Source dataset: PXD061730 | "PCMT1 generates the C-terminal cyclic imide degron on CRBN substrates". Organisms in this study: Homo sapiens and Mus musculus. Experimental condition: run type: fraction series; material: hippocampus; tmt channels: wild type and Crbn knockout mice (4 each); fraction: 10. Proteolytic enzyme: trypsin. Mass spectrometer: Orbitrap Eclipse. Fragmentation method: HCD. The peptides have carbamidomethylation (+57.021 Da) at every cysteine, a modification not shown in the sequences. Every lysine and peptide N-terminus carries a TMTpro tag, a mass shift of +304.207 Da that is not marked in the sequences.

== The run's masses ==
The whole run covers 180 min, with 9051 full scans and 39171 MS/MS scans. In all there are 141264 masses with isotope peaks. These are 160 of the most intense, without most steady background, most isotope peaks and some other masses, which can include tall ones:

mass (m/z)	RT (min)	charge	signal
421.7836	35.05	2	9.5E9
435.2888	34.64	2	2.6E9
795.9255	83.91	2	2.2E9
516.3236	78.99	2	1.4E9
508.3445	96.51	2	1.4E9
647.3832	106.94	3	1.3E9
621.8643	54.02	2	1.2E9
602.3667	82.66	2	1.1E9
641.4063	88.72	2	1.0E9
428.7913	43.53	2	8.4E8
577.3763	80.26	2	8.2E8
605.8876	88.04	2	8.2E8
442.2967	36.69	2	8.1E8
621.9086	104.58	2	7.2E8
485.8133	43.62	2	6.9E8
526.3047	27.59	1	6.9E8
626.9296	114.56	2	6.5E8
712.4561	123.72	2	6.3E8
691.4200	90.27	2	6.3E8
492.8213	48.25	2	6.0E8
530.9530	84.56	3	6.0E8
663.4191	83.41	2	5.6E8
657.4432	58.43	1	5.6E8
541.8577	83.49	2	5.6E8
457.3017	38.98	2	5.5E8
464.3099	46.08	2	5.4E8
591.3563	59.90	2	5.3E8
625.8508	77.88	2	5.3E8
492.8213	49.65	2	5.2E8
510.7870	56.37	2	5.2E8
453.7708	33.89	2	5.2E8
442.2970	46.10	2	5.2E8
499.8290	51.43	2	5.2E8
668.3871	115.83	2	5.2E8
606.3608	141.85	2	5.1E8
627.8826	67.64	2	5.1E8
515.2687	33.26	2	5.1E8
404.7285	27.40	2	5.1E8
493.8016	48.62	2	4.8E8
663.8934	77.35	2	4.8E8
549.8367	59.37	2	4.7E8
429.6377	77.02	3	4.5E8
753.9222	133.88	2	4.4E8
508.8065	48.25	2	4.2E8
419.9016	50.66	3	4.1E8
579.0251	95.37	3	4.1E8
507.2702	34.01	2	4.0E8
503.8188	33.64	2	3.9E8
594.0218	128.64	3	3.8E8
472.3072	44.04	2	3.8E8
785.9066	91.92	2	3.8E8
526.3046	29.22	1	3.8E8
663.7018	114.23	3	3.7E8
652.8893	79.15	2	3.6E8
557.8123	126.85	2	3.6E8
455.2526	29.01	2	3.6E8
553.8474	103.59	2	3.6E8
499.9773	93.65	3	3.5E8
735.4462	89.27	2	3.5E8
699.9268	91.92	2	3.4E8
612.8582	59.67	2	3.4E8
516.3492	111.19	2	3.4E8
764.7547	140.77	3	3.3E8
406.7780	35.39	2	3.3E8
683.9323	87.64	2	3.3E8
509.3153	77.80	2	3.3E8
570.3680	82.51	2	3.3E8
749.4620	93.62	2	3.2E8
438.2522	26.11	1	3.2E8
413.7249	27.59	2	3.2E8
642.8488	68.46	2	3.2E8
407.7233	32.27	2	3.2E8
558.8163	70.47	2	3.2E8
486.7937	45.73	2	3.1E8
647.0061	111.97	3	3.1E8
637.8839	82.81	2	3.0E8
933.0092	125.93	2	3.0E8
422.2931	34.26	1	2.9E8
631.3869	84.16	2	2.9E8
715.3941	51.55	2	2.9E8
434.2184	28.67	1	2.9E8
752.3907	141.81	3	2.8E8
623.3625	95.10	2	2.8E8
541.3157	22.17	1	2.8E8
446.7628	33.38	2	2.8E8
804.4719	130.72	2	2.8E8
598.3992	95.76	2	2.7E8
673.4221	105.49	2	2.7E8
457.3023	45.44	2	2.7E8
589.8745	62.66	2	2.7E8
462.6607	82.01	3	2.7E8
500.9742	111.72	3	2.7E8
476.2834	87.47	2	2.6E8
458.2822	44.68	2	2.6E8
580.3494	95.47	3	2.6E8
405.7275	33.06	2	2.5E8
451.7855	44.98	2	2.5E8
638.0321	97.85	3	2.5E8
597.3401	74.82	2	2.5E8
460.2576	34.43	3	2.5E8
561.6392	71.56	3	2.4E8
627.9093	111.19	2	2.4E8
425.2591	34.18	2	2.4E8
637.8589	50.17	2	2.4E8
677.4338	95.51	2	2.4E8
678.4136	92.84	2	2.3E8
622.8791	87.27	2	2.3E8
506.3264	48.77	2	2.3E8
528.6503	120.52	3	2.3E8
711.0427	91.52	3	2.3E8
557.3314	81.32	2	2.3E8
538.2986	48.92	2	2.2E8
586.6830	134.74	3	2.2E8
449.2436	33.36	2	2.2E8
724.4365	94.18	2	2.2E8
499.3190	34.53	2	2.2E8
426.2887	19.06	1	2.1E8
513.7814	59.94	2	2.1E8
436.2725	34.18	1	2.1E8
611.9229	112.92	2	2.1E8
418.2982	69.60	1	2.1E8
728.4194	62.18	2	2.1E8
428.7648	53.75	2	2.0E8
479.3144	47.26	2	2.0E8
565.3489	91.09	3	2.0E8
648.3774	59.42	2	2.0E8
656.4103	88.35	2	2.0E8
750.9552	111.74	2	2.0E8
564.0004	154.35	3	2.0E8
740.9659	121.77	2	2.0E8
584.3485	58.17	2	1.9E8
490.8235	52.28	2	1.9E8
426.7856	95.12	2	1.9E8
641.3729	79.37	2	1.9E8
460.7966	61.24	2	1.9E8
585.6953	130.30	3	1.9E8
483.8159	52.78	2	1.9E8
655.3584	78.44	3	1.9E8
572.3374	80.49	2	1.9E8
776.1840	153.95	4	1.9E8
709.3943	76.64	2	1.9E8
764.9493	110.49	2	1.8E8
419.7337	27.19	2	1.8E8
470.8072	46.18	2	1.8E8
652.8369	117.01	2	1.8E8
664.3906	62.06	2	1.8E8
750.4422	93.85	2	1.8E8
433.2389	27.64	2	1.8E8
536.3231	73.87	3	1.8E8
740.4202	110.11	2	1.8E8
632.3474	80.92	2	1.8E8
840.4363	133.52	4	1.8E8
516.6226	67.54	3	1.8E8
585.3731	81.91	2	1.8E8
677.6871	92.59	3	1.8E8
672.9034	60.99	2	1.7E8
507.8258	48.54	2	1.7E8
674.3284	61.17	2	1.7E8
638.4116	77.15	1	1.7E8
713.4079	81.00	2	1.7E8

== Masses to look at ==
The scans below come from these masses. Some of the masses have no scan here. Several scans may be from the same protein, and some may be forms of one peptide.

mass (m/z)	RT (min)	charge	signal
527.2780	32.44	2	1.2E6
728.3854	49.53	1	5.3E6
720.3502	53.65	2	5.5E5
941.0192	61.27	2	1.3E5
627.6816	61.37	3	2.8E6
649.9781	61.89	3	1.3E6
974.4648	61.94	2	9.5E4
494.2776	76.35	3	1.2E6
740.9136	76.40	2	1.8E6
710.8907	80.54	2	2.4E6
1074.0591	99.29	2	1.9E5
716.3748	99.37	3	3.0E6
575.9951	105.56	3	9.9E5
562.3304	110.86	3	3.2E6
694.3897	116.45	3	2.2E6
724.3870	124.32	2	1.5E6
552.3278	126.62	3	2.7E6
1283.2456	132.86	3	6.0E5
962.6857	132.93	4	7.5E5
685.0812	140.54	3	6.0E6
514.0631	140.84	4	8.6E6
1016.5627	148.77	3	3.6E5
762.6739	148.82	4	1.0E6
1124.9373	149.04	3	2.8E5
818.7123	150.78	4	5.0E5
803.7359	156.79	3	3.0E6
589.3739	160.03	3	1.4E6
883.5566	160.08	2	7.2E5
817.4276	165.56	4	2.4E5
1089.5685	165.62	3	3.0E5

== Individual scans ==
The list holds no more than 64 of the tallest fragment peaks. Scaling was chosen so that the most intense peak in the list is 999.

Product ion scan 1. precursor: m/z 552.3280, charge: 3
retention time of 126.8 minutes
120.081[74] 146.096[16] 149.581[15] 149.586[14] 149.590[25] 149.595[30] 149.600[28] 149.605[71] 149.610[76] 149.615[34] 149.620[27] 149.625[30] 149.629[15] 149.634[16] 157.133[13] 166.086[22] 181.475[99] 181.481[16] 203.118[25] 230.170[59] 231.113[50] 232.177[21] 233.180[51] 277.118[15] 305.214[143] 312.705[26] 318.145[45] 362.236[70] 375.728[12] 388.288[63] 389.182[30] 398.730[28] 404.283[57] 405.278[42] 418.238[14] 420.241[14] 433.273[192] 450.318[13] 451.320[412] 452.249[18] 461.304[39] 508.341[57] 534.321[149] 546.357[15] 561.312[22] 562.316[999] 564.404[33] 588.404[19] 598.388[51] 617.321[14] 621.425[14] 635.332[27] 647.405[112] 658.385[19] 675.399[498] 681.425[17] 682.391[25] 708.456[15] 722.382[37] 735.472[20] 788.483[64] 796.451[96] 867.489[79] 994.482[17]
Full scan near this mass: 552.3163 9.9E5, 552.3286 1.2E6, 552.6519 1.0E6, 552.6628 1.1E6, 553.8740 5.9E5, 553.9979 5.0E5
Best candidate: GAEILADT(-h2o)FK [70%] / GAEILAD(-h2o)TFK [20%]
Source protein: N(G),N(G)-dimethylarginine dimethylaminohydrolase 1 (Ddah1, Q9CWS0)
Interpreted peaks (best match):
| m/z | ion |
|---|---|
| 120.081 | imm(F) |
| 203.118 | int T(-h2o)F-CO |
| 231.113 | int T(-h2o)F |
| 305.214 | tag ion |
| 362.236 | b1+ |
| 398.730 | y4++ |
| 405.278 | a2+ |
| 433.273 | b2+ |
| 451.320 | y1+ |
| 534.321 | a3+ |
| 562.316 | b3+ |
| 598.388 | y2+ |
| 647.405 | a4+ |
| 675.399 | b4+ |
| 681.425 | y3+ |
| 788.483 | b5+ |
| 796.451 | y4+ |
| 867.489 | y5+ |

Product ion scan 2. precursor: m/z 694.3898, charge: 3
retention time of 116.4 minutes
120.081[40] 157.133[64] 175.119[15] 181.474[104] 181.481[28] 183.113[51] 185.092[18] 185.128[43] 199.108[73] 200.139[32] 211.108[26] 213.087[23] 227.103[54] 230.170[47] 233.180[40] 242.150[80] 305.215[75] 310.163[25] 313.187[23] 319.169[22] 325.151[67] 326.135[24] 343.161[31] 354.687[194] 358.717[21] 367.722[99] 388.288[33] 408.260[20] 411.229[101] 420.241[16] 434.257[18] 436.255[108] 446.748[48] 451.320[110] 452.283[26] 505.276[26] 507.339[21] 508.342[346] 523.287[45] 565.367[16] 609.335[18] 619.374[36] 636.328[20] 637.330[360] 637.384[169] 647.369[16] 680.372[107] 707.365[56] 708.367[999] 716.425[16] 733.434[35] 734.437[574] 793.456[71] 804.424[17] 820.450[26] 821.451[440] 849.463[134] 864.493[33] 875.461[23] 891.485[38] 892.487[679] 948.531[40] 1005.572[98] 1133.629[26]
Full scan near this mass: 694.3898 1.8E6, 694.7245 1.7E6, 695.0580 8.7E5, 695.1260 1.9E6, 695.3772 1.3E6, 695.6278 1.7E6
Best candidate: MSNALAIQVDPEGK [99%]
Source protein: SNW domain-containing protein 1 (Snw1, Q9CSN1)
Interpreted peaks:
| m/z | ion |
|---|---|
| 157.133 | int AL-CO |
| 185.092 | int DP-CO |
| 185.128 | int AL |
| 199.108 | int PE-CO |
| 213.087 | int DP |
| 227.103 | int PE |
| 242.150 | int IQ |
| 305.215 | tag ion |
| 313.187 | int AIQ |
| 343.161 | int QVD |
| 358.717 | y4-H2O++ |
| 367.722 | y4++ |
| 408.260 | a1+ |
| 436.255 | b1+ |
| 451.320 | y1+ |
| 505.276 | b2-H2O+ |
| 508.342 | y2+ |
| 523.287 | b2+ |
| 609.335 | a3+ |
| 619.374 | y3-H2O+ |
| 637.330 | b3+ |
| 637.384 | y3+ |
| 680.372 | a4+ |
| 708.367 | b4+ |
| 716.425 | y4-H2O+ |
| 734.437 | y4+ |
| 793.456 | a5+ |
| 804.424 | b5-NH3+ |
| 821.451 | b5+ |
| 849.463 | y5+ |
| 864.493 | a6+ |
| 875.461 | b6-NH3+ |
| 892.487 | b6+ |
| 948.531 | y6+ |
| 1005.572 | b7+ |
| 1133.629 | b8+ |

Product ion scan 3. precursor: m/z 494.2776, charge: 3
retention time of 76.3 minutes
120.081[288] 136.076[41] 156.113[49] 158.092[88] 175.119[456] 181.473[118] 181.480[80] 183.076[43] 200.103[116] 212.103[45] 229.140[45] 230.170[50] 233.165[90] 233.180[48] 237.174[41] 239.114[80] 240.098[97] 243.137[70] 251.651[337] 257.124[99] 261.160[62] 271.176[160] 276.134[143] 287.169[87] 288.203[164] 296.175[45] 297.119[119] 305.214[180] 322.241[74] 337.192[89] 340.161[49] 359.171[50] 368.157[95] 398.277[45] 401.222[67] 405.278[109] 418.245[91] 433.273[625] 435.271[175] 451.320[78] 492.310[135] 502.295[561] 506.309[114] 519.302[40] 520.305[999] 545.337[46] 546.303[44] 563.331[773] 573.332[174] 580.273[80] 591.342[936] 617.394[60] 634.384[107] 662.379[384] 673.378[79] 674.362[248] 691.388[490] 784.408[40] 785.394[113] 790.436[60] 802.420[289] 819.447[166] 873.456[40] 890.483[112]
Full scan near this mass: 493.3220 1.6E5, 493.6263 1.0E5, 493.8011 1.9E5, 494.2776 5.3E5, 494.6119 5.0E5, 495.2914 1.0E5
Best candidate: QSAAQQGAFLR [99%]
Source protein: Trafficking protein particle complex 8 (Trappc8, A0A286YCX6)
Interpreted peaks:
| m/z | ion |
|---|---|
| 120.081 | imm(F) |
| 158.092 | y1-NH3+ |
| 175.119 | y1+ |
| 200.103 | int AQ |
| 233.165 | int FL-CO |
| 257.124 | int QQ |
| 261.160 | int FL |
| 271.176 | y2-NH3+ |
| 276.134 | int GAF |
| 288.203 | y2+ |
| 305.214 | tag ion |
| 405.278 | a1+ |
| 418.245 | y3-NH3+ |
| 433.273 | b1+ |
| 435.271 | y3+ |
| 492.310 | a2+ |
| 502.295 | b2-H2O+ |
| 506.309 | y4+ |
| 520.305 | b2+ |
| 546.303 | y5-NH3+ |
| 563.331 | y5+ |
| 573.332 | b3-H2O+ |
| 591.342 | b3+ |
| 634.384 | a4+ |
| 662.379 | b4+ |
| 674.362 | y6-NH3+ |
| 691.388 | y6+ |
| 790.436 | b5+ |
| 802.420 | y7-NH3+ |
| 819.447 | y7+ |
| 873.456 | y8-NH3+ |
| 890.483 | y8+ |

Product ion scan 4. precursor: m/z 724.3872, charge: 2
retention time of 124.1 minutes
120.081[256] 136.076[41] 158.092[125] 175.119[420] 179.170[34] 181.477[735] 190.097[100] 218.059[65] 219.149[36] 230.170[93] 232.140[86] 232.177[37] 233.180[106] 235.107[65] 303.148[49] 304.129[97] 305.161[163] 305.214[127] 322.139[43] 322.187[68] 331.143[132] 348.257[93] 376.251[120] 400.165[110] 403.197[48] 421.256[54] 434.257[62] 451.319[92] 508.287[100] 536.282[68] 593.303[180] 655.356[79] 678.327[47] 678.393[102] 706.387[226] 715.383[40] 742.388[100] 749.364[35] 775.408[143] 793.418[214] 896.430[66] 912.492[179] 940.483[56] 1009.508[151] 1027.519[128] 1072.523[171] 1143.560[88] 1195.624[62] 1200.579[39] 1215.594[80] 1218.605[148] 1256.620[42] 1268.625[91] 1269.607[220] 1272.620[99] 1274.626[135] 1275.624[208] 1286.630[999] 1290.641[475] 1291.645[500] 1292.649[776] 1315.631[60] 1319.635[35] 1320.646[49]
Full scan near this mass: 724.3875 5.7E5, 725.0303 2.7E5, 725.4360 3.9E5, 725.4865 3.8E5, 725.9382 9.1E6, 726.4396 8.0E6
Best candidate: ACGLSFSVFR [99%]
Source protein: E3 ubiquitin-protein ligase RNF34 (Rnf34, Q99KR6)
Interpreted peaks:
| m/z | ion |
|---|---|
| 120.081 | imm(F) |
| 158.092 | y1-NH3+ |
| 175.119 | y1+ |
| 304.129 | int SFS-H2O |
| 305.161 | y2-NH3+ |
| 305.214 | tag ion |
| 322.139 | int SFS |
| 322.187 | y2+ |
| 331.143 | int CGL |
| 348.257 | a1+ |
| 376.251 | b1+ |
| 421.256 | y3+ |
| 508.287 | y4+ |
| 536.282 | b2+ |
| 593.303 | b3+ |
| 655.356 | y5+ |
| 678.393 | a4+ |
| 706.387 | b4+ |
| 715.383 | prec-H2O++ |
| 742.388 | y6+ |
| 775.408 | b5-H2O+ |
| 793.418 | b5+ |
| 912.492 | y8+ |
| 940.483 | b6+ |
| 1009.508 | b7-H2O+ |
| 1027.519 | b7+ |
| 1072.523 | y9+ |

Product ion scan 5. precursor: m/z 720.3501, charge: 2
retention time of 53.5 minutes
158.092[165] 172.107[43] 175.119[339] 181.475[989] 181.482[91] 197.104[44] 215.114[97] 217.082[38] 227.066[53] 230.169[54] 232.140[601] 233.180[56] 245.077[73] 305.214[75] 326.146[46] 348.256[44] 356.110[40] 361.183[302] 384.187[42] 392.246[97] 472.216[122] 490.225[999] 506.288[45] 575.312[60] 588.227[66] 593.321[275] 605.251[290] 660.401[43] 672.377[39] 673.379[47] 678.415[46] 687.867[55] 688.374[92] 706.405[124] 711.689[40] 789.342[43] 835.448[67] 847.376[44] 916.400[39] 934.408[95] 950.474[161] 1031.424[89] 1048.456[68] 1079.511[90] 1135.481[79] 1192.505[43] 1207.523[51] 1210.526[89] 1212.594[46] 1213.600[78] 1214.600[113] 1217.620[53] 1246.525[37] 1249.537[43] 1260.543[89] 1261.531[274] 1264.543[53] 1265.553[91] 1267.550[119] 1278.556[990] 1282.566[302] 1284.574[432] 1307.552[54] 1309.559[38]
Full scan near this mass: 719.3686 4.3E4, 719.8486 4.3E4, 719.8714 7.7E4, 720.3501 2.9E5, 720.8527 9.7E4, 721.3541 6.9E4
Best candidate: SNSLEDEEGR [99%]
Source protein: Trafficking protein particle complex 8 (Trappc8, A0A286YCX6)
Interpreted peaks:
| m/z | ion |
|---|---|
| 158.092 | y1-NH3+ |
| 175.119 | y1+ |
| 215.114 | y2-NH3+ |
| 217.082 | int ED-CO |
| 227.066 | int ED-H2O |
| 232.140 | y2+ |
| 245.077 | int ED |
| 305.214 | tag ion |
| 361.183 | y3+ |
| 392.246 | b1+ |
| 472.216 | y4-H2O+ |
| 490.225 | y4+ |
| 506.288 | b2+ |
| 575.312 | b3-H2O+ |
| 588.227 | y5-NH3+ |
| 593.321 | b3+ |
| 605.251 | y5+ |
| 706.405 | b4+ |
| 835.448 | b5+ |
| 847.376 | y7+ |
| 916.400 | y8-H2O+ |
| 934.408 | y8+ |
| 950.474 | b6+ |
| 1031.424 | y9-NH3+ |
| 1048.456 | y9+ |
| 1079.511 | b7+ |

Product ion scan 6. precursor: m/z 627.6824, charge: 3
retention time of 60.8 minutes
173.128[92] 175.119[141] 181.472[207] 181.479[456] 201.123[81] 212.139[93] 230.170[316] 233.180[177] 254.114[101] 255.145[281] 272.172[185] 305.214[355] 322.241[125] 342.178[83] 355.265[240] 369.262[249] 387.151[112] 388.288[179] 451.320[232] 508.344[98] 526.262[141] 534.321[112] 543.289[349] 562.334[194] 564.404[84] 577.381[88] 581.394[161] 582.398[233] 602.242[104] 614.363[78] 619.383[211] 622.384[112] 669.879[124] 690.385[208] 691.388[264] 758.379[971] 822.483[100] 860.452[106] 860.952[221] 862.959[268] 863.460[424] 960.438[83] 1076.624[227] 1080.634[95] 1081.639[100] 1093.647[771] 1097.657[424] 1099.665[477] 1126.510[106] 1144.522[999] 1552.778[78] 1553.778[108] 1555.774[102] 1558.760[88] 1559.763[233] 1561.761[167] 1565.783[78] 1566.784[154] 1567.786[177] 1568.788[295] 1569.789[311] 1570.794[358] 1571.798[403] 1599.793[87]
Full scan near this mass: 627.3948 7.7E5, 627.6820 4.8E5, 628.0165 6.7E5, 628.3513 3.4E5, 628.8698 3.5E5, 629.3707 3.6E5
Best candidate: KPSSDSQPSSPR [99%]
Source protein: Rho GTPase-activating protein 39 (Arhgap39, P59281)
Interpreted peaks:
| m/z | ion |
|---|---|
| 175.119 | y1+ |
| 255.145 | y2-NH3+ |
| 272.172 | y2+ |
| 305.214 | tag ion |
| 342.178 | y3-NH3+ |
| 369.262 | b1++ |
| 387.151 | int PSSD |
| 526.262 | y5-NH3+ |
| 543.289 | y5+ |
| 562.334 | b5++ |
| 602.242 | int PSSDSQ |
| 669.879 | b7++ |
| 758.379 | y7+ |
| 960.438 | y9+ |
| 1126.510 | y11-H2O+ |
| 1144.522 | y11+ |

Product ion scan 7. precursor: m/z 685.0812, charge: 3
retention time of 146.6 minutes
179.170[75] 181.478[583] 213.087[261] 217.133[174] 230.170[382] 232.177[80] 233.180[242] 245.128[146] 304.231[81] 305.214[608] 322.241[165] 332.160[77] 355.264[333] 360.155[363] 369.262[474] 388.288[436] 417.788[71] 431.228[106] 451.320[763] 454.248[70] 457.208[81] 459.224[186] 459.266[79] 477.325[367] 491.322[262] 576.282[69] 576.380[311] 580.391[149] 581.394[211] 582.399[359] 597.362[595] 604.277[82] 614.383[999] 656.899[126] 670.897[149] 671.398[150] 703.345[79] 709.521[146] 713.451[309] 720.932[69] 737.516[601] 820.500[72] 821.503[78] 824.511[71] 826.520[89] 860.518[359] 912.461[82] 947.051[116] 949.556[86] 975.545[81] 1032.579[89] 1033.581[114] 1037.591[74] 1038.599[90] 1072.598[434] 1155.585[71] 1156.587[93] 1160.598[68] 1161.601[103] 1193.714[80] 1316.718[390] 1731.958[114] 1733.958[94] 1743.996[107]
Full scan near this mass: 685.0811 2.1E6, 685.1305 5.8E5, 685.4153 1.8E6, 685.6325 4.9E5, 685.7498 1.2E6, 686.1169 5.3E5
Best candidate: KPFPDFVYK [99%]
Source protein: Dihydropyrimidinase-related protein 2 (Dpysl2, O08553)
Interpreted peaks:
| m/z | ion |
|---|---|
| 213.087 | int PD |
| 217.133 | int PF-CO |
| 245.128 | int PF |
| 305.214 | tag ion |
| 360.155 | int FPD |
| 369.262 | b1++ |
| 417.788 | b2++ |
| 451.320 | y1+ |
| 457.208 | int PFPD |
| 459.224 | int PDFV |
| 491.322 | b3++ |
| 597.362 | b5++ |
| 604.277 | int PFPDF |
| 614.383 | y2+ |
| 670.897 | b6++ |
| 671.398 | b6++ isotope |
| 703.345 | int PFPDFV |
| 709.521 | a1+ |
| 713.451 | y3+ |
| 737.516 | b1+ |
| 860.518 | y4+ |
| 975.545 | y5+ |
| 1072.598 | y6+ |
| 1193.714 | b5+ |
| 1316.718 | y8+ |

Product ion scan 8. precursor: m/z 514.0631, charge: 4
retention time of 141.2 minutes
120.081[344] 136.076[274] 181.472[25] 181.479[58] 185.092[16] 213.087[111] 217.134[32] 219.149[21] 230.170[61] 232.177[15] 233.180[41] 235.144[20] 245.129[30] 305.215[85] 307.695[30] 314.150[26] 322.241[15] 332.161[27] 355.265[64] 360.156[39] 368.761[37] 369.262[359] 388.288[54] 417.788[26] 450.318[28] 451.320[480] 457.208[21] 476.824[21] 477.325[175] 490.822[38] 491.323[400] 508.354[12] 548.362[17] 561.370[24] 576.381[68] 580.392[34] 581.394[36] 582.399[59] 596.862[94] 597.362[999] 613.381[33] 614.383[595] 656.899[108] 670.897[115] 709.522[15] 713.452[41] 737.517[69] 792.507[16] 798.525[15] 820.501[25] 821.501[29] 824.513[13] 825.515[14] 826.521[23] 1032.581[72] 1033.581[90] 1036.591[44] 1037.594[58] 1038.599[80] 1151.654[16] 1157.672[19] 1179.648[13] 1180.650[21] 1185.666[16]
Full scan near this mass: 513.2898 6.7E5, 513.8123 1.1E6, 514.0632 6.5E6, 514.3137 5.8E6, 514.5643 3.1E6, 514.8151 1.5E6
Same neutral mass as scan 7, in a different charge state, but 5 min earlier. Recurring here: scan 7's b1++, b2++, b3++, b5++, b6++, y1+, y2+ and y3+.
Best candidate: KPFPDFVYK [99%]
Source protein: Dihydropyrimidinase-related protein 2 (Dpysl2, O08553)
Interpreted peaks:
| m/z | ion |
|---|---|
| 120.081 | imm(F) |
| 136.076 | imm(Y) |
| 185.092 | int PD-CO |
| 213.087 | int PD |
| 217.134 | int PF-CO |
| 245.129 | int PF |
| 305.215 | tag ion |
| 307.695 | y2++ |
| 360.156 | int FPD |
| 369.262 | b1++ |
| 417.788 | b2++ |
| 451.320 | y1+ |
| 457.208 | int PFPD |
| 491.323 | b3++ |
| 597.362 | b5++ |
| 614.383 | y2+ |
| 670.897 | b6++ |
| 709.522 | a1+ |
| 713.452 | y3+ |
| 737.517 | b1+ |

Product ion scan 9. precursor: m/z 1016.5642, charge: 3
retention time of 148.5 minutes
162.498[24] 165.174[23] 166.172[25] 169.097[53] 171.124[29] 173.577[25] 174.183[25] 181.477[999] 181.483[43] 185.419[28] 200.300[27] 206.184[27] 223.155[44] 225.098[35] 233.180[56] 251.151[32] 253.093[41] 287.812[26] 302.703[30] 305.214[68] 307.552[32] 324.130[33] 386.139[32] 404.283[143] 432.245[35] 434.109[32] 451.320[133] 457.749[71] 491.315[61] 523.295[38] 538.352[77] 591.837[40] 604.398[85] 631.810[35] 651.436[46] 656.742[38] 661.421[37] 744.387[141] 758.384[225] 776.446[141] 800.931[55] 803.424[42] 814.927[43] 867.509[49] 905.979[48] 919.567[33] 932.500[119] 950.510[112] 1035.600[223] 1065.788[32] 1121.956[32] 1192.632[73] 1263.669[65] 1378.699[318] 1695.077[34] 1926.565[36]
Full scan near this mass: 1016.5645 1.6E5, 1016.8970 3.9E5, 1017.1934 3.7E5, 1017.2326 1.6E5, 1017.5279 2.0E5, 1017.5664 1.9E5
Best candidate: VSLGDSSLEADHIISAIPASELSK [99%]
Source protein: Protoporphyrinogen oxidase (Ppox, P51175)
Interpreted peaks:
| m/z | ion |
|---|---|
| 169.097 | int PA |
| 223.155 | int HI-CO |
| 225.098 | int DH-CO |
| 251.151 | int HI |
| 253.093 | int DH |
| 305.214 | tag ion |
| 324.130 | int ADH |
| 404.283 | b1+ |
| 451.320 | y1+ |
| 491.315 | b2+ |
| 538.352 | y2+ |
| 604.398 | b3+ |
| 651.436 | y3+ |
| 661.421 | b4+ |
| 758.384 | b12++ |
| 776.446 | b5+ |
| 814.927 | b13++ |
| 867.509 | y5+ |
| 905.979 | b15-H2O++ |
| 932.500 | b7-H2O+ |
| 950.510 | b7+ |
| 1035.600 | y7+ |
| 1192.632 | b9+ |
| 1263.669 | b10+ |
| 1378.699 | b11+ |

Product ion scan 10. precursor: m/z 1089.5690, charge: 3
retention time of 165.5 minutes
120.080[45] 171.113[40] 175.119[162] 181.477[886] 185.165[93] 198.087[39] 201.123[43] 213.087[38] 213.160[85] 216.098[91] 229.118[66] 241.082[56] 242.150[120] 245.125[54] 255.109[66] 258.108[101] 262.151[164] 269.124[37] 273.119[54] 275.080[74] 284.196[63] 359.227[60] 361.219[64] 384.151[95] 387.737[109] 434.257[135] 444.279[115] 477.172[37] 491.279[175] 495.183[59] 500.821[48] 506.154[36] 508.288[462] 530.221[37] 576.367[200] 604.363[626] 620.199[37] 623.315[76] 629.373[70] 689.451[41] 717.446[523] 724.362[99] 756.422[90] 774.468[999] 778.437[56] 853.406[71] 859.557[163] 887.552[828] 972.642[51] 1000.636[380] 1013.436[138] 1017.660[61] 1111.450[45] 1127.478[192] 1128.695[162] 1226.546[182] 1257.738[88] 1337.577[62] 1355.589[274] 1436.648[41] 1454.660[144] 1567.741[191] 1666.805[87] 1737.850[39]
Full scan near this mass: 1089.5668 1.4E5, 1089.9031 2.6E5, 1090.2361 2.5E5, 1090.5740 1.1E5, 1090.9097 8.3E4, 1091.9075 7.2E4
Best candidate: EGLIGLLQEGNTAVLVEVNCETDFVSR [99%]
Source protein: Elongation factor Ts, mitochondrial (Tsfm, Q9CZR8)
Interpreted peaks:
| m/z | ion |
|---|---|
| 120.080 | imm(F) |
| 171.113 | int GL |
| 175.119 | y1+ |
| 185.165 | int VL-CO |
| 198.087 | int NT-H2O |
| 201.123 | int VE-CO |
| 213.160 | int VL |
| 216.098 | int NT |
| 229.118 | int VE |
| 242.150 | int LQ |
| 245.125 | y2-NH3+ |
| 255.109 | int GNT-H2O |
| 258.108 | int QE |
| 262.151 | y2+ |
| 273.119 | int GNT |
| 275.080 | int NC |
| 284.196 | int GLI |
| 361.219 | y3+ |
| 434.257 | b1+ |
| 491.279 | b2+ |
| 506.154 | int CETD |
| 508.288 | y4+ |
| 576.367 | a3+ |
| 604.363 | b3+ |
| 623.315 | y5+ |
| 689.451 | a4+ |
| 717.446 | b4+ |
| 724.362 | y6+ |
| 774.468 | b5+ |
| 853.406 | y7+ |
| 859.557 | a6+ |
| 887.552 | b6+ |
| 972.642 | a7+ |
| 1000.636 | b7+ |
| 1013.436 | y8+ |
| 1127.478 | y9+ |
| 1128.695 | b8+ |
| 1226.546 | y10+ |
| 1257.738 | b9+ |
| 1337.577 | y11-H2O+ |
| 1355.589 | y11+ |
| 1436.648 | y12-H2O+ |
| 1454.660 | y12+ |
| 1567.741 | y13+ |
| 1666.805 | y14+ |
| 1737.850 | y15+ |

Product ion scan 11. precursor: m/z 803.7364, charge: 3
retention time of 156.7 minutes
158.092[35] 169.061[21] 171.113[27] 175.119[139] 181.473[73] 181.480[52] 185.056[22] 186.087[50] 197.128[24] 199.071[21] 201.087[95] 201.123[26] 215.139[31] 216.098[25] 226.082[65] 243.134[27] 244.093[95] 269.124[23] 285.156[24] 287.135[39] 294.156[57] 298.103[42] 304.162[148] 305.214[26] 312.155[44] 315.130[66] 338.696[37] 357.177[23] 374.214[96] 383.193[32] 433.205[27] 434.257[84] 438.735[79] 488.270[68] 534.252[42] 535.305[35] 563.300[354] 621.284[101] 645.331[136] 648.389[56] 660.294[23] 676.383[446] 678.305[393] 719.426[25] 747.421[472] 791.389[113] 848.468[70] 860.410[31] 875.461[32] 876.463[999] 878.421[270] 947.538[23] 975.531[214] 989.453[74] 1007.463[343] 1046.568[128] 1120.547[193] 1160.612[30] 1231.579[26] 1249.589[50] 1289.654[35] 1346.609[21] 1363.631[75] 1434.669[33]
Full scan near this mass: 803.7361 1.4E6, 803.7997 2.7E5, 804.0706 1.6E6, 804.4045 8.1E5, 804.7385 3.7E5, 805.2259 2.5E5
Best candidate: EEIAEVANEIESLGSTEER [99%]
Source protein: Cytohesin-1 (Cyth1, Q9QX11)
Interpreted peaks:
| m/z | ion |
|---|---|
| 158.092 | y1-NH3+ |
| 171.113 | int VA |
| 175.119 | y1+ |
| 186.087 | int AN |
| 201.087 | int AE |
| 201.123 | int SL |
| 215.139 | int EI-CO |
| 216.098 | int NE-CO |
| 226.082 | int NE-H2O |
| 243.134 | int EI |
| 244.093 | int NE |
| 285.156 | int VAN |
| 287.135 | y2-NH3+ |
| 304.162 | y2+ |
| 305.214 | tag ion |
| 315.130 | int ANE |
| 357.177 | int NEI |
| 433.205 | y3+ |
| 434.257 | b1+ |
| 534.252 | y4+ |
| 535.305 | a2+ |
| 563.300 | b2+ |
| 621.284 | y5+ |
| 648.389 | a3+ |
| 660.294 | y6-H2O+ |
| 676.383 | b3+ |
| 678.305 | y6+ |
| 719.426 | a4+ |
| 747.421 | b4+ |
| 791.389 | y7+ |
| 848.468 | a5+ |
| 860.410 | y8-H2O+ |
| 876.463 | b5+ |
| 878.421 | y8+ |
| 947.538 | a6+ |
| 975.531 | b6+ |
| 989.453 | y9-H2O+ |
| 1007.463 | y9+ |
| 1046.568 | b7+ |
| 1120.547 | y10+ |
| 1160.612 | b8+ |
| 1231.579 | y11-H2O+ |
| 1249.589 | y11+ |
| 1289.654 | b9+ |
| 1346.609 | y12-NH3+ |
| 1363.631 | y12+ |
| 1434.669 | y13+ |

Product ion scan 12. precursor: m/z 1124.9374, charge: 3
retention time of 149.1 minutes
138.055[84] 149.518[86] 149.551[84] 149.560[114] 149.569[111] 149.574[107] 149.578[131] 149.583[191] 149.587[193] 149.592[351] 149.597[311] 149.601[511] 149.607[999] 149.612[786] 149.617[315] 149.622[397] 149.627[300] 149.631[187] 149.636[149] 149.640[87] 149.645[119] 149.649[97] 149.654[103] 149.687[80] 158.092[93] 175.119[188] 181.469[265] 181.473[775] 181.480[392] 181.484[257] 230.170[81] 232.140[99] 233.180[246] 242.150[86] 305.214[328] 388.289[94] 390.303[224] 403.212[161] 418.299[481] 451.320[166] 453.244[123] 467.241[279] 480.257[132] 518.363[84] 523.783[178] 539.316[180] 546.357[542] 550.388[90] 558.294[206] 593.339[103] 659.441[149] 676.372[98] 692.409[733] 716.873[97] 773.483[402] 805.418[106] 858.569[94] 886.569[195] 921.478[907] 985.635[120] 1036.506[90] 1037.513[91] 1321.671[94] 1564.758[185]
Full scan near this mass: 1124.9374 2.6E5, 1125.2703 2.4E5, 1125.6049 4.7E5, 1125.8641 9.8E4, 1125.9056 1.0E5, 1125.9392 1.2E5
Best candidate: LQLNIVEM(ox)KDENATLDGGDVLFTGR [99%]
Source protein: N(G),N(G)-dimethylarginine dimethylaminohydrolase 1 (Ddah1, Q9CWS0)
Interpreted peaks:
| m/z | ion |
|---|---|
| 158.092 | y1-NH3+ |
| 175.119 | y1+ |
| 232.140 | y2+ |
| 305.214 | tag ion |
| 390.303 | a1+ |
| 418.299 | b1+ |
| 480.257 | y4+ |
| 518.363 | a2+ |
| 546.357 | b2+ |
| 593.339 | y5+ |
| 659.441 | b3+ |
| 692.409 | y6+ |
| 773.483 | b4+ |
| 858.569 | a5+ |
| 886.569 | b5+ |
| 921.478 | y9+ |
| 985.635 | b6+ |
| 1036.506 | y10+ |
| 1037.513 | y10+ isotope |
| 1321.671 | y13+ |
| 1564.758 | y15+ |

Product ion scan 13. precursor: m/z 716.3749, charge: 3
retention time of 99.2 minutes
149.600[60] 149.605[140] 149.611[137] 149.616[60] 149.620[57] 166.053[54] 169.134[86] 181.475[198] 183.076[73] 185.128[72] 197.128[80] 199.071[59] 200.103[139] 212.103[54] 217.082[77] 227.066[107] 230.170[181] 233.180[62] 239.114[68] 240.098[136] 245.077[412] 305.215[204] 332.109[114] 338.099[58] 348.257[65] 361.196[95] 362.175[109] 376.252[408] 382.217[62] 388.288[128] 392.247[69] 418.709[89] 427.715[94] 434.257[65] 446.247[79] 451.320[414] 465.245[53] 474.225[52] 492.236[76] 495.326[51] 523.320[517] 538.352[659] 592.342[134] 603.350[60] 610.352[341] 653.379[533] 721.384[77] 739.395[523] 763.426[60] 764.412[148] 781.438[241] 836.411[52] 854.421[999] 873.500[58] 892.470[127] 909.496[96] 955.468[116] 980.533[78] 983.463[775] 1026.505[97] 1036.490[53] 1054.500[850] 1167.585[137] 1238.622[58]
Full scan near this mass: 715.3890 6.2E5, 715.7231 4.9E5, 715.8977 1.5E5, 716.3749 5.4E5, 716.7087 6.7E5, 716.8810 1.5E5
Best candidate: AFSEDEALAQQDSK [99%]
Source protein: Rho GTPase-activating protein 39 (Arhgap39, P59281)
Interpreted peaks:
| m/z | ion |
|---|---|
| 185.128 | int AL |
| 199.071 | int SE-H2O |
| 200.103 | int AQ |
| 217.082 | int SE |
| 227.066 | int ED-H2O |
| 245.077 | int ED |
| 305.215 | tag ion |
| 332.109 | int SED |
| 348.257 | a1+ |
| 376.252 | b1+ |
| 382.217 | y4-H2O++ |
| 446.247 | y5-H2O++ |
| 451.320 | y1+ |
| 495.326 | a2+ |
| 523.320 | b2+ |
| 538.352 | y2+ |
| 592.342 | b3-H2O+ |
| 610.352 | b3+ |
| 653.379 | y3+ |
| 721.384 | b4-H2O+ |
| 739.395 | b4+ |
| 763.426 | y4-H2O+ |
| 764.412 | y4-NH3+ |
| 781.438 | y4+ |
| 836.411 | b5-H2O+ |
| 854.421 | b5+ |
| 892.470 | y5-NH3+ |
| 909.496 | y5+ |
| 955.468 | a6+ |
| 980.533 | y6+ |
| 983.463 | b6+ |
| 1026.505 | a7+ |
| 1036.490 | b7-H2O+ |
| 1054.500 | b7+ |
| 1167.585 | b8+ |
| 1238.622 | b9+ |

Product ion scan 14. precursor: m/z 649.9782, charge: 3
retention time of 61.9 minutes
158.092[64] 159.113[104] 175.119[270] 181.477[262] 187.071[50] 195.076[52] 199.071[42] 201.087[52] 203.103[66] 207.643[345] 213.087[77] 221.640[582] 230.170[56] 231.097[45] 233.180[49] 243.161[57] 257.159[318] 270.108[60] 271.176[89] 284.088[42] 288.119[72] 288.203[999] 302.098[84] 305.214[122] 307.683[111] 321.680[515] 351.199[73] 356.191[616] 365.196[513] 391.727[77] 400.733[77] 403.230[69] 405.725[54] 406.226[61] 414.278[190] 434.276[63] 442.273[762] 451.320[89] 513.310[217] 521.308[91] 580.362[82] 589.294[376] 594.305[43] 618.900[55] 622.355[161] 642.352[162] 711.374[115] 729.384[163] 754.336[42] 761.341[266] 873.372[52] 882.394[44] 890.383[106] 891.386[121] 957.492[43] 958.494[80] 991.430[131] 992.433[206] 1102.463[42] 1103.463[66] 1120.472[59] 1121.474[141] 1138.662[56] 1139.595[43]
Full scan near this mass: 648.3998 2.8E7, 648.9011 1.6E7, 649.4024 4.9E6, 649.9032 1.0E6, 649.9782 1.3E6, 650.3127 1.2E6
Best candidate: HAESVETEGDGEDLR [99%]
Source protein: RWD domain-containing protein 2A (Rwdd2a, Q9D9S3)
Interpreted peaks:
| m/z | ion |
|---|---|
| 158.092 | y1-NH3+ |
| 175.119 | y1+ |
| 187.071 | int EG |
| 201.087 | int AE |
| 203.103 | int ET-CO |
| 213.087 | int ET-H2O |
| 221.640 | b1++ |
| 231.097 | int ET |
| 257.159 | b2++ |
| 270.108 | int AES-H2O |
| 271.176 | y2-NH3+ |
| 284.088 | int EGD-H2O |
| 288.119 | int AES |
| 288.203 | y2+ |
| 302.098 | int EGD |
| 305.214 | tag ion |
| 321.680 | b3++ |
| 356.191 | b4-H2O++ |
| 365.196 | b4++ |
| 403.230 | y3+ |
| 405.725 | b5-H2O++ |
| 414.278 | a1+ |
| 442.273 | b1+ |
| 513.310 | b2+ |
| 589.294 | y5+ |
| 642.352 | b3+ |
| 711.374 | b4-H2O+ |
| 729.384 | b4+ |
| 761.341 | y7+ |
| 890.383 | y8+ |
| 891.386 | y8+ isotope |
| 957.492 | b6+ |
| 991.430 | y9+ |
| 1102.463 | y10-H2O+ |
| 1120.472 | y10+ |

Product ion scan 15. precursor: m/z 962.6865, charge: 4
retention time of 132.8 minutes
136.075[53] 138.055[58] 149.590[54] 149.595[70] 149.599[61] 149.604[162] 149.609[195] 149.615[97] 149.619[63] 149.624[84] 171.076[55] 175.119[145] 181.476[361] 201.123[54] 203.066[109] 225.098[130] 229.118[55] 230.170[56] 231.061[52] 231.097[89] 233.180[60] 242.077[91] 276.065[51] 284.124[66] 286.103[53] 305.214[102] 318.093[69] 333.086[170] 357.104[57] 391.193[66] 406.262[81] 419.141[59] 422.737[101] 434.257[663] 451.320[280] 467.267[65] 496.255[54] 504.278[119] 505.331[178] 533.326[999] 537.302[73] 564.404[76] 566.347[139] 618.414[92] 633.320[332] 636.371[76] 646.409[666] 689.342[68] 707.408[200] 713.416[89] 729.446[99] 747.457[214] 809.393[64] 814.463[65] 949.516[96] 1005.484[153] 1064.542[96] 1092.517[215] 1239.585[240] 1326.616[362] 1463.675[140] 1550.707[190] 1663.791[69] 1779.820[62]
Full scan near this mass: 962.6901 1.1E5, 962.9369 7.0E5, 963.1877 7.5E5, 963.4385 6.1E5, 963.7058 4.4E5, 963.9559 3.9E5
Best candidate: EVITSDDGSDCGDATELDISHSFSGSLDELSER [99%]
Source protein: Fibrinogen alpha chain (Fga, E9PV24)
Interpreted peaks:
| m/z | ion |
|---|---|
| 175.119 | y1+ |
| 201.123 | int IS |
| 203.066 | int SD |
| 225.098 | int SH |
| 229.118 | int LD |
| 231.061 | int DD |
| 231.097 | int TE |
| 276.065 | int DC |
| 305.214 | tag ion |
| 318.093 | int SDD |
| 333.086 | int DCG |
| 391.193 | y3+ |
| 406.262 | a1+ |
| 419.141 | int TSDD |
| 434.257 | b1+ |
| 504.278 | y4+ |
| 505.331 | a2+ |
| 533.326 | b2+ |
| 618.414 | a3+ |
| 633.320 | y5+ |
| 646.409 | b3+ |
| 729.446 | b4-H2O+ |
| 747.457 | b4+ |
| 949.516 | b6+ |
| 1005.484 | y9+ |
| 1064.542 | b7+ |
| 1092.517 | y10+ |
| 1239.585 | y11+ |
| 1326.616 | y12+ |
| 1463.675 | y13+ |
| 1550.707 | y14+ |
| 1663.791 | y15+ |

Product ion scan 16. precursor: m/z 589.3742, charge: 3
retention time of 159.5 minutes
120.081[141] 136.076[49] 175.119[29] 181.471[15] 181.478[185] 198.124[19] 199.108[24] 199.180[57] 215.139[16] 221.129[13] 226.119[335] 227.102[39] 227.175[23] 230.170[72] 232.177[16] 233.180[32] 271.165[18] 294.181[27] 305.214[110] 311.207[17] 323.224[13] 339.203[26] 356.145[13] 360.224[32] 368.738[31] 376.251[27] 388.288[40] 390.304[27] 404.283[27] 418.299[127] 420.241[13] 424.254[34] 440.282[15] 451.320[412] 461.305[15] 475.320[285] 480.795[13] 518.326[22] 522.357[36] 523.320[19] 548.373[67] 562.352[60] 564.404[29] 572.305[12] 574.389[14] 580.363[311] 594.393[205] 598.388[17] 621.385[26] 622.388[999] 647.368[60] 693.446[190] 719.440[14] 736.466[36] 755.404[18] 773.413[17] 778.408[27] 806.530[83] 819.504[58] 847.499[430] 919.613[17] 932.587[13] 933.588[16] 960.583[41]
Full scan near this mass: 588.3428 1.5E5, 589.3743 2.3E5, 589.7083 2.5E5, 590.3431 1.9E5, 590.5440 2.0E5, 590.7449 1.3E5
Best candidate: LGFPQILLEK [99%]
Source protein: Rho GTPase-activating protein 39 (Arhgap39, P59281)
Interpreted peaks:
| m/z | ion |
|---|---|
| 120.081 | imm(F) |
| 198.124 | int PQ-CO |
| 199.180 | int IL-CO |
| 226.119 | int PQ |
| 227.175 | int IL |
| 305.214 | tag ion |
| 339.203 | int PQI |
| 390.304 | a1+ |
| 418.299 | b1+ |
| 451.320 | y1+ |
| 475.320 | b2+ |
| 562.352 | y2-H2O+ |
| 580.363 | y2+ |
| 594.393 | a3+ |
| 622.388 | b3+ |
| 693.446 | y3+ |
| 719.440 | b4+ |
| 806.530 | y4+ |
| 819.504 | a5+ |
| 847.499 | b5+ |
| 919.613 | y5+ |
| 932.587 | a6+ |
| 960.583 | b6+ |

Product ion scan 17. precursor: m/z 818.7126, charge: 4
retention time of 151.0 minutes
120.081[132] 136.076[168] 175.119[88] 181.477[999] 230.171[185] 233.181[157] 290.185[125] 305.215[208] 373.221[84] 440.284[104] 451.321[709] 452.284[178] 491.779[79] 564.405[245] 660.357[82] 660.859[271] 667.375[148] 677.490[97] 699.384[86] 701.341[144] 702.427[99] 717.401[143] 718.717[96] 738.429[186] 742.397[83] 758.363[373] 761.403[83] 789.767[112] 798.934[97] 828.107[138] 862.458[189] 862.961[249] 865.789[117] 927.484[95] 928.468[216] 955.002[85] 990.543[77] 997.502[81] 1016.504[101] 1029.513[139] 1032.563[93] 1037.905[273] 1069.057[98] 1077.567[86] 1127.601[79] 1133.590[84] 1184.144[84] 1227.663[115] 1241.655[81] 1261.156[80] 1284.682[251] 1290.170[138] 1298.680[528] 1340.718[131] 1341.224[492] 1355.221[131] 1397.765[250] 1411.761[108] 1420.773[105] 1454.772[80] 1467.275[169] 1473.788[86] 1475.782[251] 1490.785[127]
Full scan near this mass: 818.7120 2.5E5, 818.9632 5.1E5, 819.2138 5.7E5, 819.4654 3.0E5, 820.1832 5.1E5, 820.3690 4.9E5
Best candidate: FFRPENTTVSTRPSVEQLSNLIK [60%]
Source protein: Trafficking protein particle complex 8 (Trappc8, A0A286YCX6), if the peptide is right
Interpreted peaks:
| m/z | ion |
|---|---|
| 120.081 | imm(F) |
| 305.215 | tag ion |
| 451.321 | y1+ |
| 452.284 | b1+ |
| 564.405 | y2+ |
| 677.490 | y3+ |
| 738.429 | b3-NH3+ |
| 742.397 | b10++ |
| 862.458 | b12-NH3++ |
| 862.961 | b12-NH3++ isotope |
| 865.789 | b20+++ |

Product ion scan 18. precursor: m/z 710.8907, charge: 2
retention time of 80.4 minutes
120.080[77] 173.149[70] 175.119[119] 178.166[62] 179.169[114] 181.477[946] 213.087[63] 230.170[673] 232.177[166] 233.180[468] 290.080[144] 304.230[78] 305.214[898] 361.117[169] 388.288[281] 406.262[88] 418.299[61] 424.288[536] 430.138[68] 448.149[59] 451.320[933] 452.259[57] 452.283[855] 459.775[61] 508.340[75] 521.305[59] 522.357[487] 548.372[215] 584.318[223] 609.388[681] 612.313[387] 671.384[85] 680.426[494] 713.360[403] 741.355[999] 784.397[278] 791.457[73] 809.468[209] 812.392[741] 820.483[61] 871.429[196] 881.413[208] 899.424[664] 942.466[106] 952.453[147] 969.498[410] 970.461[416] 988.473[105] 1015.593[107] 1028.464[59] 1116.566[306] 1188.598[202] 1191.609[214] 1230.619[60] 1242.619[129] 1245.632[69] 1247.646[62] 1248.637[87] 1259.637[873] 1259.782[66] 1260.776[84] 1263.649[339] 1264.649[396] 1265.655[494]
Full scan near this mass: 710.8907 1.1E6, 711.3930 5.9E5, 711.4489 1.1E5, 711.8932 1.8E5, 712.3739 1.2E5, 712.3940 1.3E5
Best candidate: FCEASAK [99%]
Source protein: Ras-related protein Rab-12 (Rab12, P35283)
Interpreted peaks:
| m/z | ion |
|---|---|
| 120.080 | imm(F) |
| 290.080 | int CE |
| 305.214 | tag ion |
| 361.117 | int CEA |
| 424.288 | a1+ |
| 448.149 | int CEAS |
| 451.320 | y1+ |
| 452.283 | b1+ |
| 522.357 | y2+ |
| 584.318 | a2+ |
| 609.388 | y3+ |
| 612.313 | b2+ |
| 680.426 | y4+ |
| 713.360 | a3+ |
| 741.355 | b3+ |
| 784.397 | a4+ |
| 791.457 | y5-H2O+ |
| 809.468 | y5+ |
| 812.392 | b4+ |
| 871.429 | a5+ |
| 881.413 | b5-H2O+ |
| 899.424 | b5+ |
| 942.466 | a6+ |
| 952.453 | b6-H2O+ |
| 969.498 | y6+ |
| 970.461 | b6+ |

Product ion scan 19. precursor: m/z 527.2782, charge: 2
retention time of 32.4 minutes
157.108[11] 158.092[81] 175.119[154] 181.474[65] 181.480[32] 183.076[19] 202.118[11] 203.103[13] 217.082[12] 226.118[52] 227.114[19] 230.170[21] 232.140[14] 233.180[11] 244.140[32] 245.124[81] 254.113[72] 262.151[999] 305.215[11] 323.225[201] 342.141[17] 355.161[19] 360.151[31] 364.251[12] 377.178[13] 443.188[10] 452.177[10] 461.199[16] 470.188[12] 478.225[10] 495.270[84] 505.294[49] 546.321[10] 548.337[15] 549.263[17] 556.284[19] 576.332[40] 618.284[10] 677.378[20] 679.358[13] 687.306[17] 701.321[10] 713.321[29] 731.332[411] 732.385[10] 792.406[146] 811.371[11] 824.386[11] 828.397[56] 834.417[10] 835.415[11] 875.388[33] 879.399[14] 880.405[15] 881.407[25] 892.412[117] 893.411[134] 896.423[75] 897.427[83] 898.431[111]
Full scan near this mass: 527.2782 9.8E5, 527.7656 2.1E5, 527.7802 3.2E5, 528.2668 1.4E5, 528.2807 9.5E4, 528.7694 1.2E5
Best candidate: EAATDSR [98%]
Source protein: Lipoxygenase homology domain-containing protein 1 (Loxhd1, C8YR32)
Interpreted peaks:
| m/z | ion |
|---|---|
| 157.108 | y1-H2O+ |
| 158.092 | y1-NH3+ |
| 175.119 | y1+ |
| 217.082 | int TD |
| 244.140 | y2-H2O+ |
| 245.124 | y2-NH3+ |
| 262.151 | y2+ |
| 305.215 | tag ion |
| 360.151 | y3-NH3+ |
| 377.178 | y3+ |
| 461.199 | y4-NH3+ |
| 478.225 | y4+ |
| 505.294 | b2+ |
| 548.337 | a3+ |
| 549.263 | y5+ |
| 576.332 | b3+ |
| 677.378 | b4+ |
| 792.406 | b5+ |

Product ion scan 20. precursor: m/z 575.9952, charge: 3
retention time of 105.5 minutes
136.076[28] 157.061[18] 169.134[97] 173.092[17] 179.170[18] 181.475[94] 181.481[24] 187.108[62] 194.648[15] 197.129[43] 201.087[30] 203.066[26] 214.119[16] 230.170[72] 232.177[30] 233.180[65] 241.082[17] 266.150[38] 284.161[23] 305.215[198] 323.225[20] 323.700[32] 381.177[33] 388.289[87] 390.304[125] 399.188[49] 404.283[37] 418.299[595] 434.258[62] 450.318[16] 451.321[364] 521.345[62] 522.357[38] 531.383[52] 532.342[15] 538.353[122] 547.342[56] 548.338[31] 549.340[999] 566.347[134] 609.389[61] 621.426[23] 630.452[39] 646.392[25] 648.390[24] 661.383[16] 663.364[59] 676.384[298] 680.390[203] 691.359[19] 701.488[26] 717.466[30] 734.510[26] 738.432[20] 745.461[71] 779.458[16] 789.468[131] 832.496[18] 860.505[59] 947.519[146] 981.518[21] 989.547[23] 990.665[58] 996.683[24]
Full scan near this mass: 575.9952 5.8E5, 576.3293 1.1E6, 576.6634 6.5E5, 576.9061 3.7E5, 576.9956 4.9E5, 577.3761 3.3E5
Best candidate: LMPVSDVNDK [99%]
Source protein: Amidophosphoribosyltransferase (Ppat, Q8CIH9)
Interpreted peaks:
| m/z | ion |
|---|---|
| 169.134 | int PV-CO |
| 187.108 | int VS |
| 197.129 | int PV |
| 203.066 | int SD |
| 214.119 | int VN |
| 266.150 | int PVS-H2O |
| 284.161 | int PVS |
| 305.215 | tag ion |
| 390.304 | a1+ |
| 399.188 | int PVSD |
| 418.299 | b1+ |
| 451.321 | y1+ |
| 521.345 | a2+ |
| 548.338 | y2-H2O+ |
| 549.340 | b2+ |
| 566.347 | y2+ |
| 646.392 | b3+ |
| 663.364 | y3-NH3+ |
| 680.390 | y3+ |
| 717.466 | a4+ |
| 745.461 | b4+ |
| 779.458 | y4+ |
| 832.496 | b5+ |
| 947.519 | b6+ |
| 981.518 | y6+ |

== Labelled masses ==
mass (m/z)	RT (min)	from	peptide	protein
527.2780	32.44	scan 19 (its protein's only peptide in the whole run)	EAATDSR	Loxhd1 (rests on one peptide)
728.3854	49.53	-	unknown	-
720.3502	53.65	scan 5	SNSLEDEEGR	Trappc8
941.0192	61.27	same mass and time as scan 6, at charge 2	KPSSDSQPSSPR	Arhgap39
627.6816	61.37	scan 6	KPSSDSQPSSPR	Arhgap39
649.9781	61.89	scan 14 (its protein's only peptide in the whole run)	HAESVETEGDGEDLR	Rwdd2a (rests on one peptide)
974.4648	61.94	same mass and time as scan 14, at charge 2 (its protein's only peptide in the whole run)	HAESVETEGDGEDLR	Rwdd2a (rests on one peptide)
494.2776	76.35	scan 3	QSAAQQGAFLR	Trappc8
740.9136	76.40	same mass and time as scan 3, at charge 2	QSAAQQGAFLR	Trappc8
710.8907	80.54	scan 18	FCEASAK	Rab12
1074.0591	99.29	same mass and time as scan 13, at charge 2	AFSEDEALAQQDSK	Arhgap39
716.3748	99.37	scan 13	AFSEDEALAQQDSK	Arhgap39
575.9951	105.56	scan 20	LMPVSDVNDK	Ppat
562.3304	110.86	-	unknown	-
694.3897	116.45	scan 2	MSNALAIQVDPEGK	Snw1
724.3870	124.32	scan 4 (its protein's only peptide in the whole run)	ACGLSFSVFR	Rnf34 (rests on one peptide)
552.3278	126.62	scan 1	GAEILADT(-h2o)FK (site uncertain)	Ddah1
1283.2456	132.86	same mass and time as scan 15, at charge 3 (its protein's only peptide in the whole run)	EVITSDDGSDCGDATELDISHSFSGSLDELSER	Fga (rests on one peptide)
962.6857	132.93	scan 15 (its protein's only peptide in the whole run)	EVITSDDGSDCGDATELDISHSFSGSLDELSER	Fga (rests on one peptide)
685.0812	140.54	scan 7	KPFPDFVYK	Dpysl2
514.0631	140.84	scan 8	KPFPDFVYK	Dpysl2
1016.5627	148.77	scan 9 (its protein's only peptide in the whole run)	VSLGDSSLEADHIISAIPASELSK	Ppox (rests on one peptide)
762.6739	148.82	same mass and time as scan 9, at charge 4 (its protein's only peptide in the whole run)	VSLGDSSLEADHIISAIPASELSK	Ppox (rests on one peptide)
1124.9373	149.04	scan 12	LQLNIVEM(ox)KDENATLDGGDVLFTGR	Ddah1
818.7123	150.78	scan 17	FFRPENTTVSTRPSVEQLSNLIK (uncertain)	Trappc8, if the peptide is right
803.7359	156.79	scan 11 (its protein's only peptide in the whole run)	EEIAEVANEIESLGSTEER	Cyth1 (rests on one peptide)
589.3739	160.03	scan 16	LGFPQILLEK	Arhgap39
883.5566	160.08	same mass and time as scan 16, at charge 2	LGFPQILLEK	Arhgap39
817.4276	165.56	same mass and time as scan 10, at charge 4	EGLIGLLQEGNTAVLVEVNCETDFVSR	Tsfm
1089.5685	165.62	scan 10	EGLIGLLQEGNTAVLVEVNCETDFVSR	Tsfm

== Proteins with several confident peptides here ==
- Scans 1 and 12: 2 peptides of N(G),N(G)-dimethylarginine dimethylaminohydrolase 1 (Ddah1, Q9CWS0). These scans cover residues 112-136 and 150-159 of its 285 residues.
- Scans 3 and 5: 2 peptides of Trafficking protein particle complex 8 (Trappc8, A0A286YCX6). These scans cover residues 634-644 and 1088-1097 of its 1437 residues. Scan 17 may belong here too.
- Scans 6, 13 and 16: 3 peptides of Rho GTPase-activating protein 39 (Arhgap39, P59281). These scans cover residues 290-301, 595-608 and 618-627 of its 1107 residues.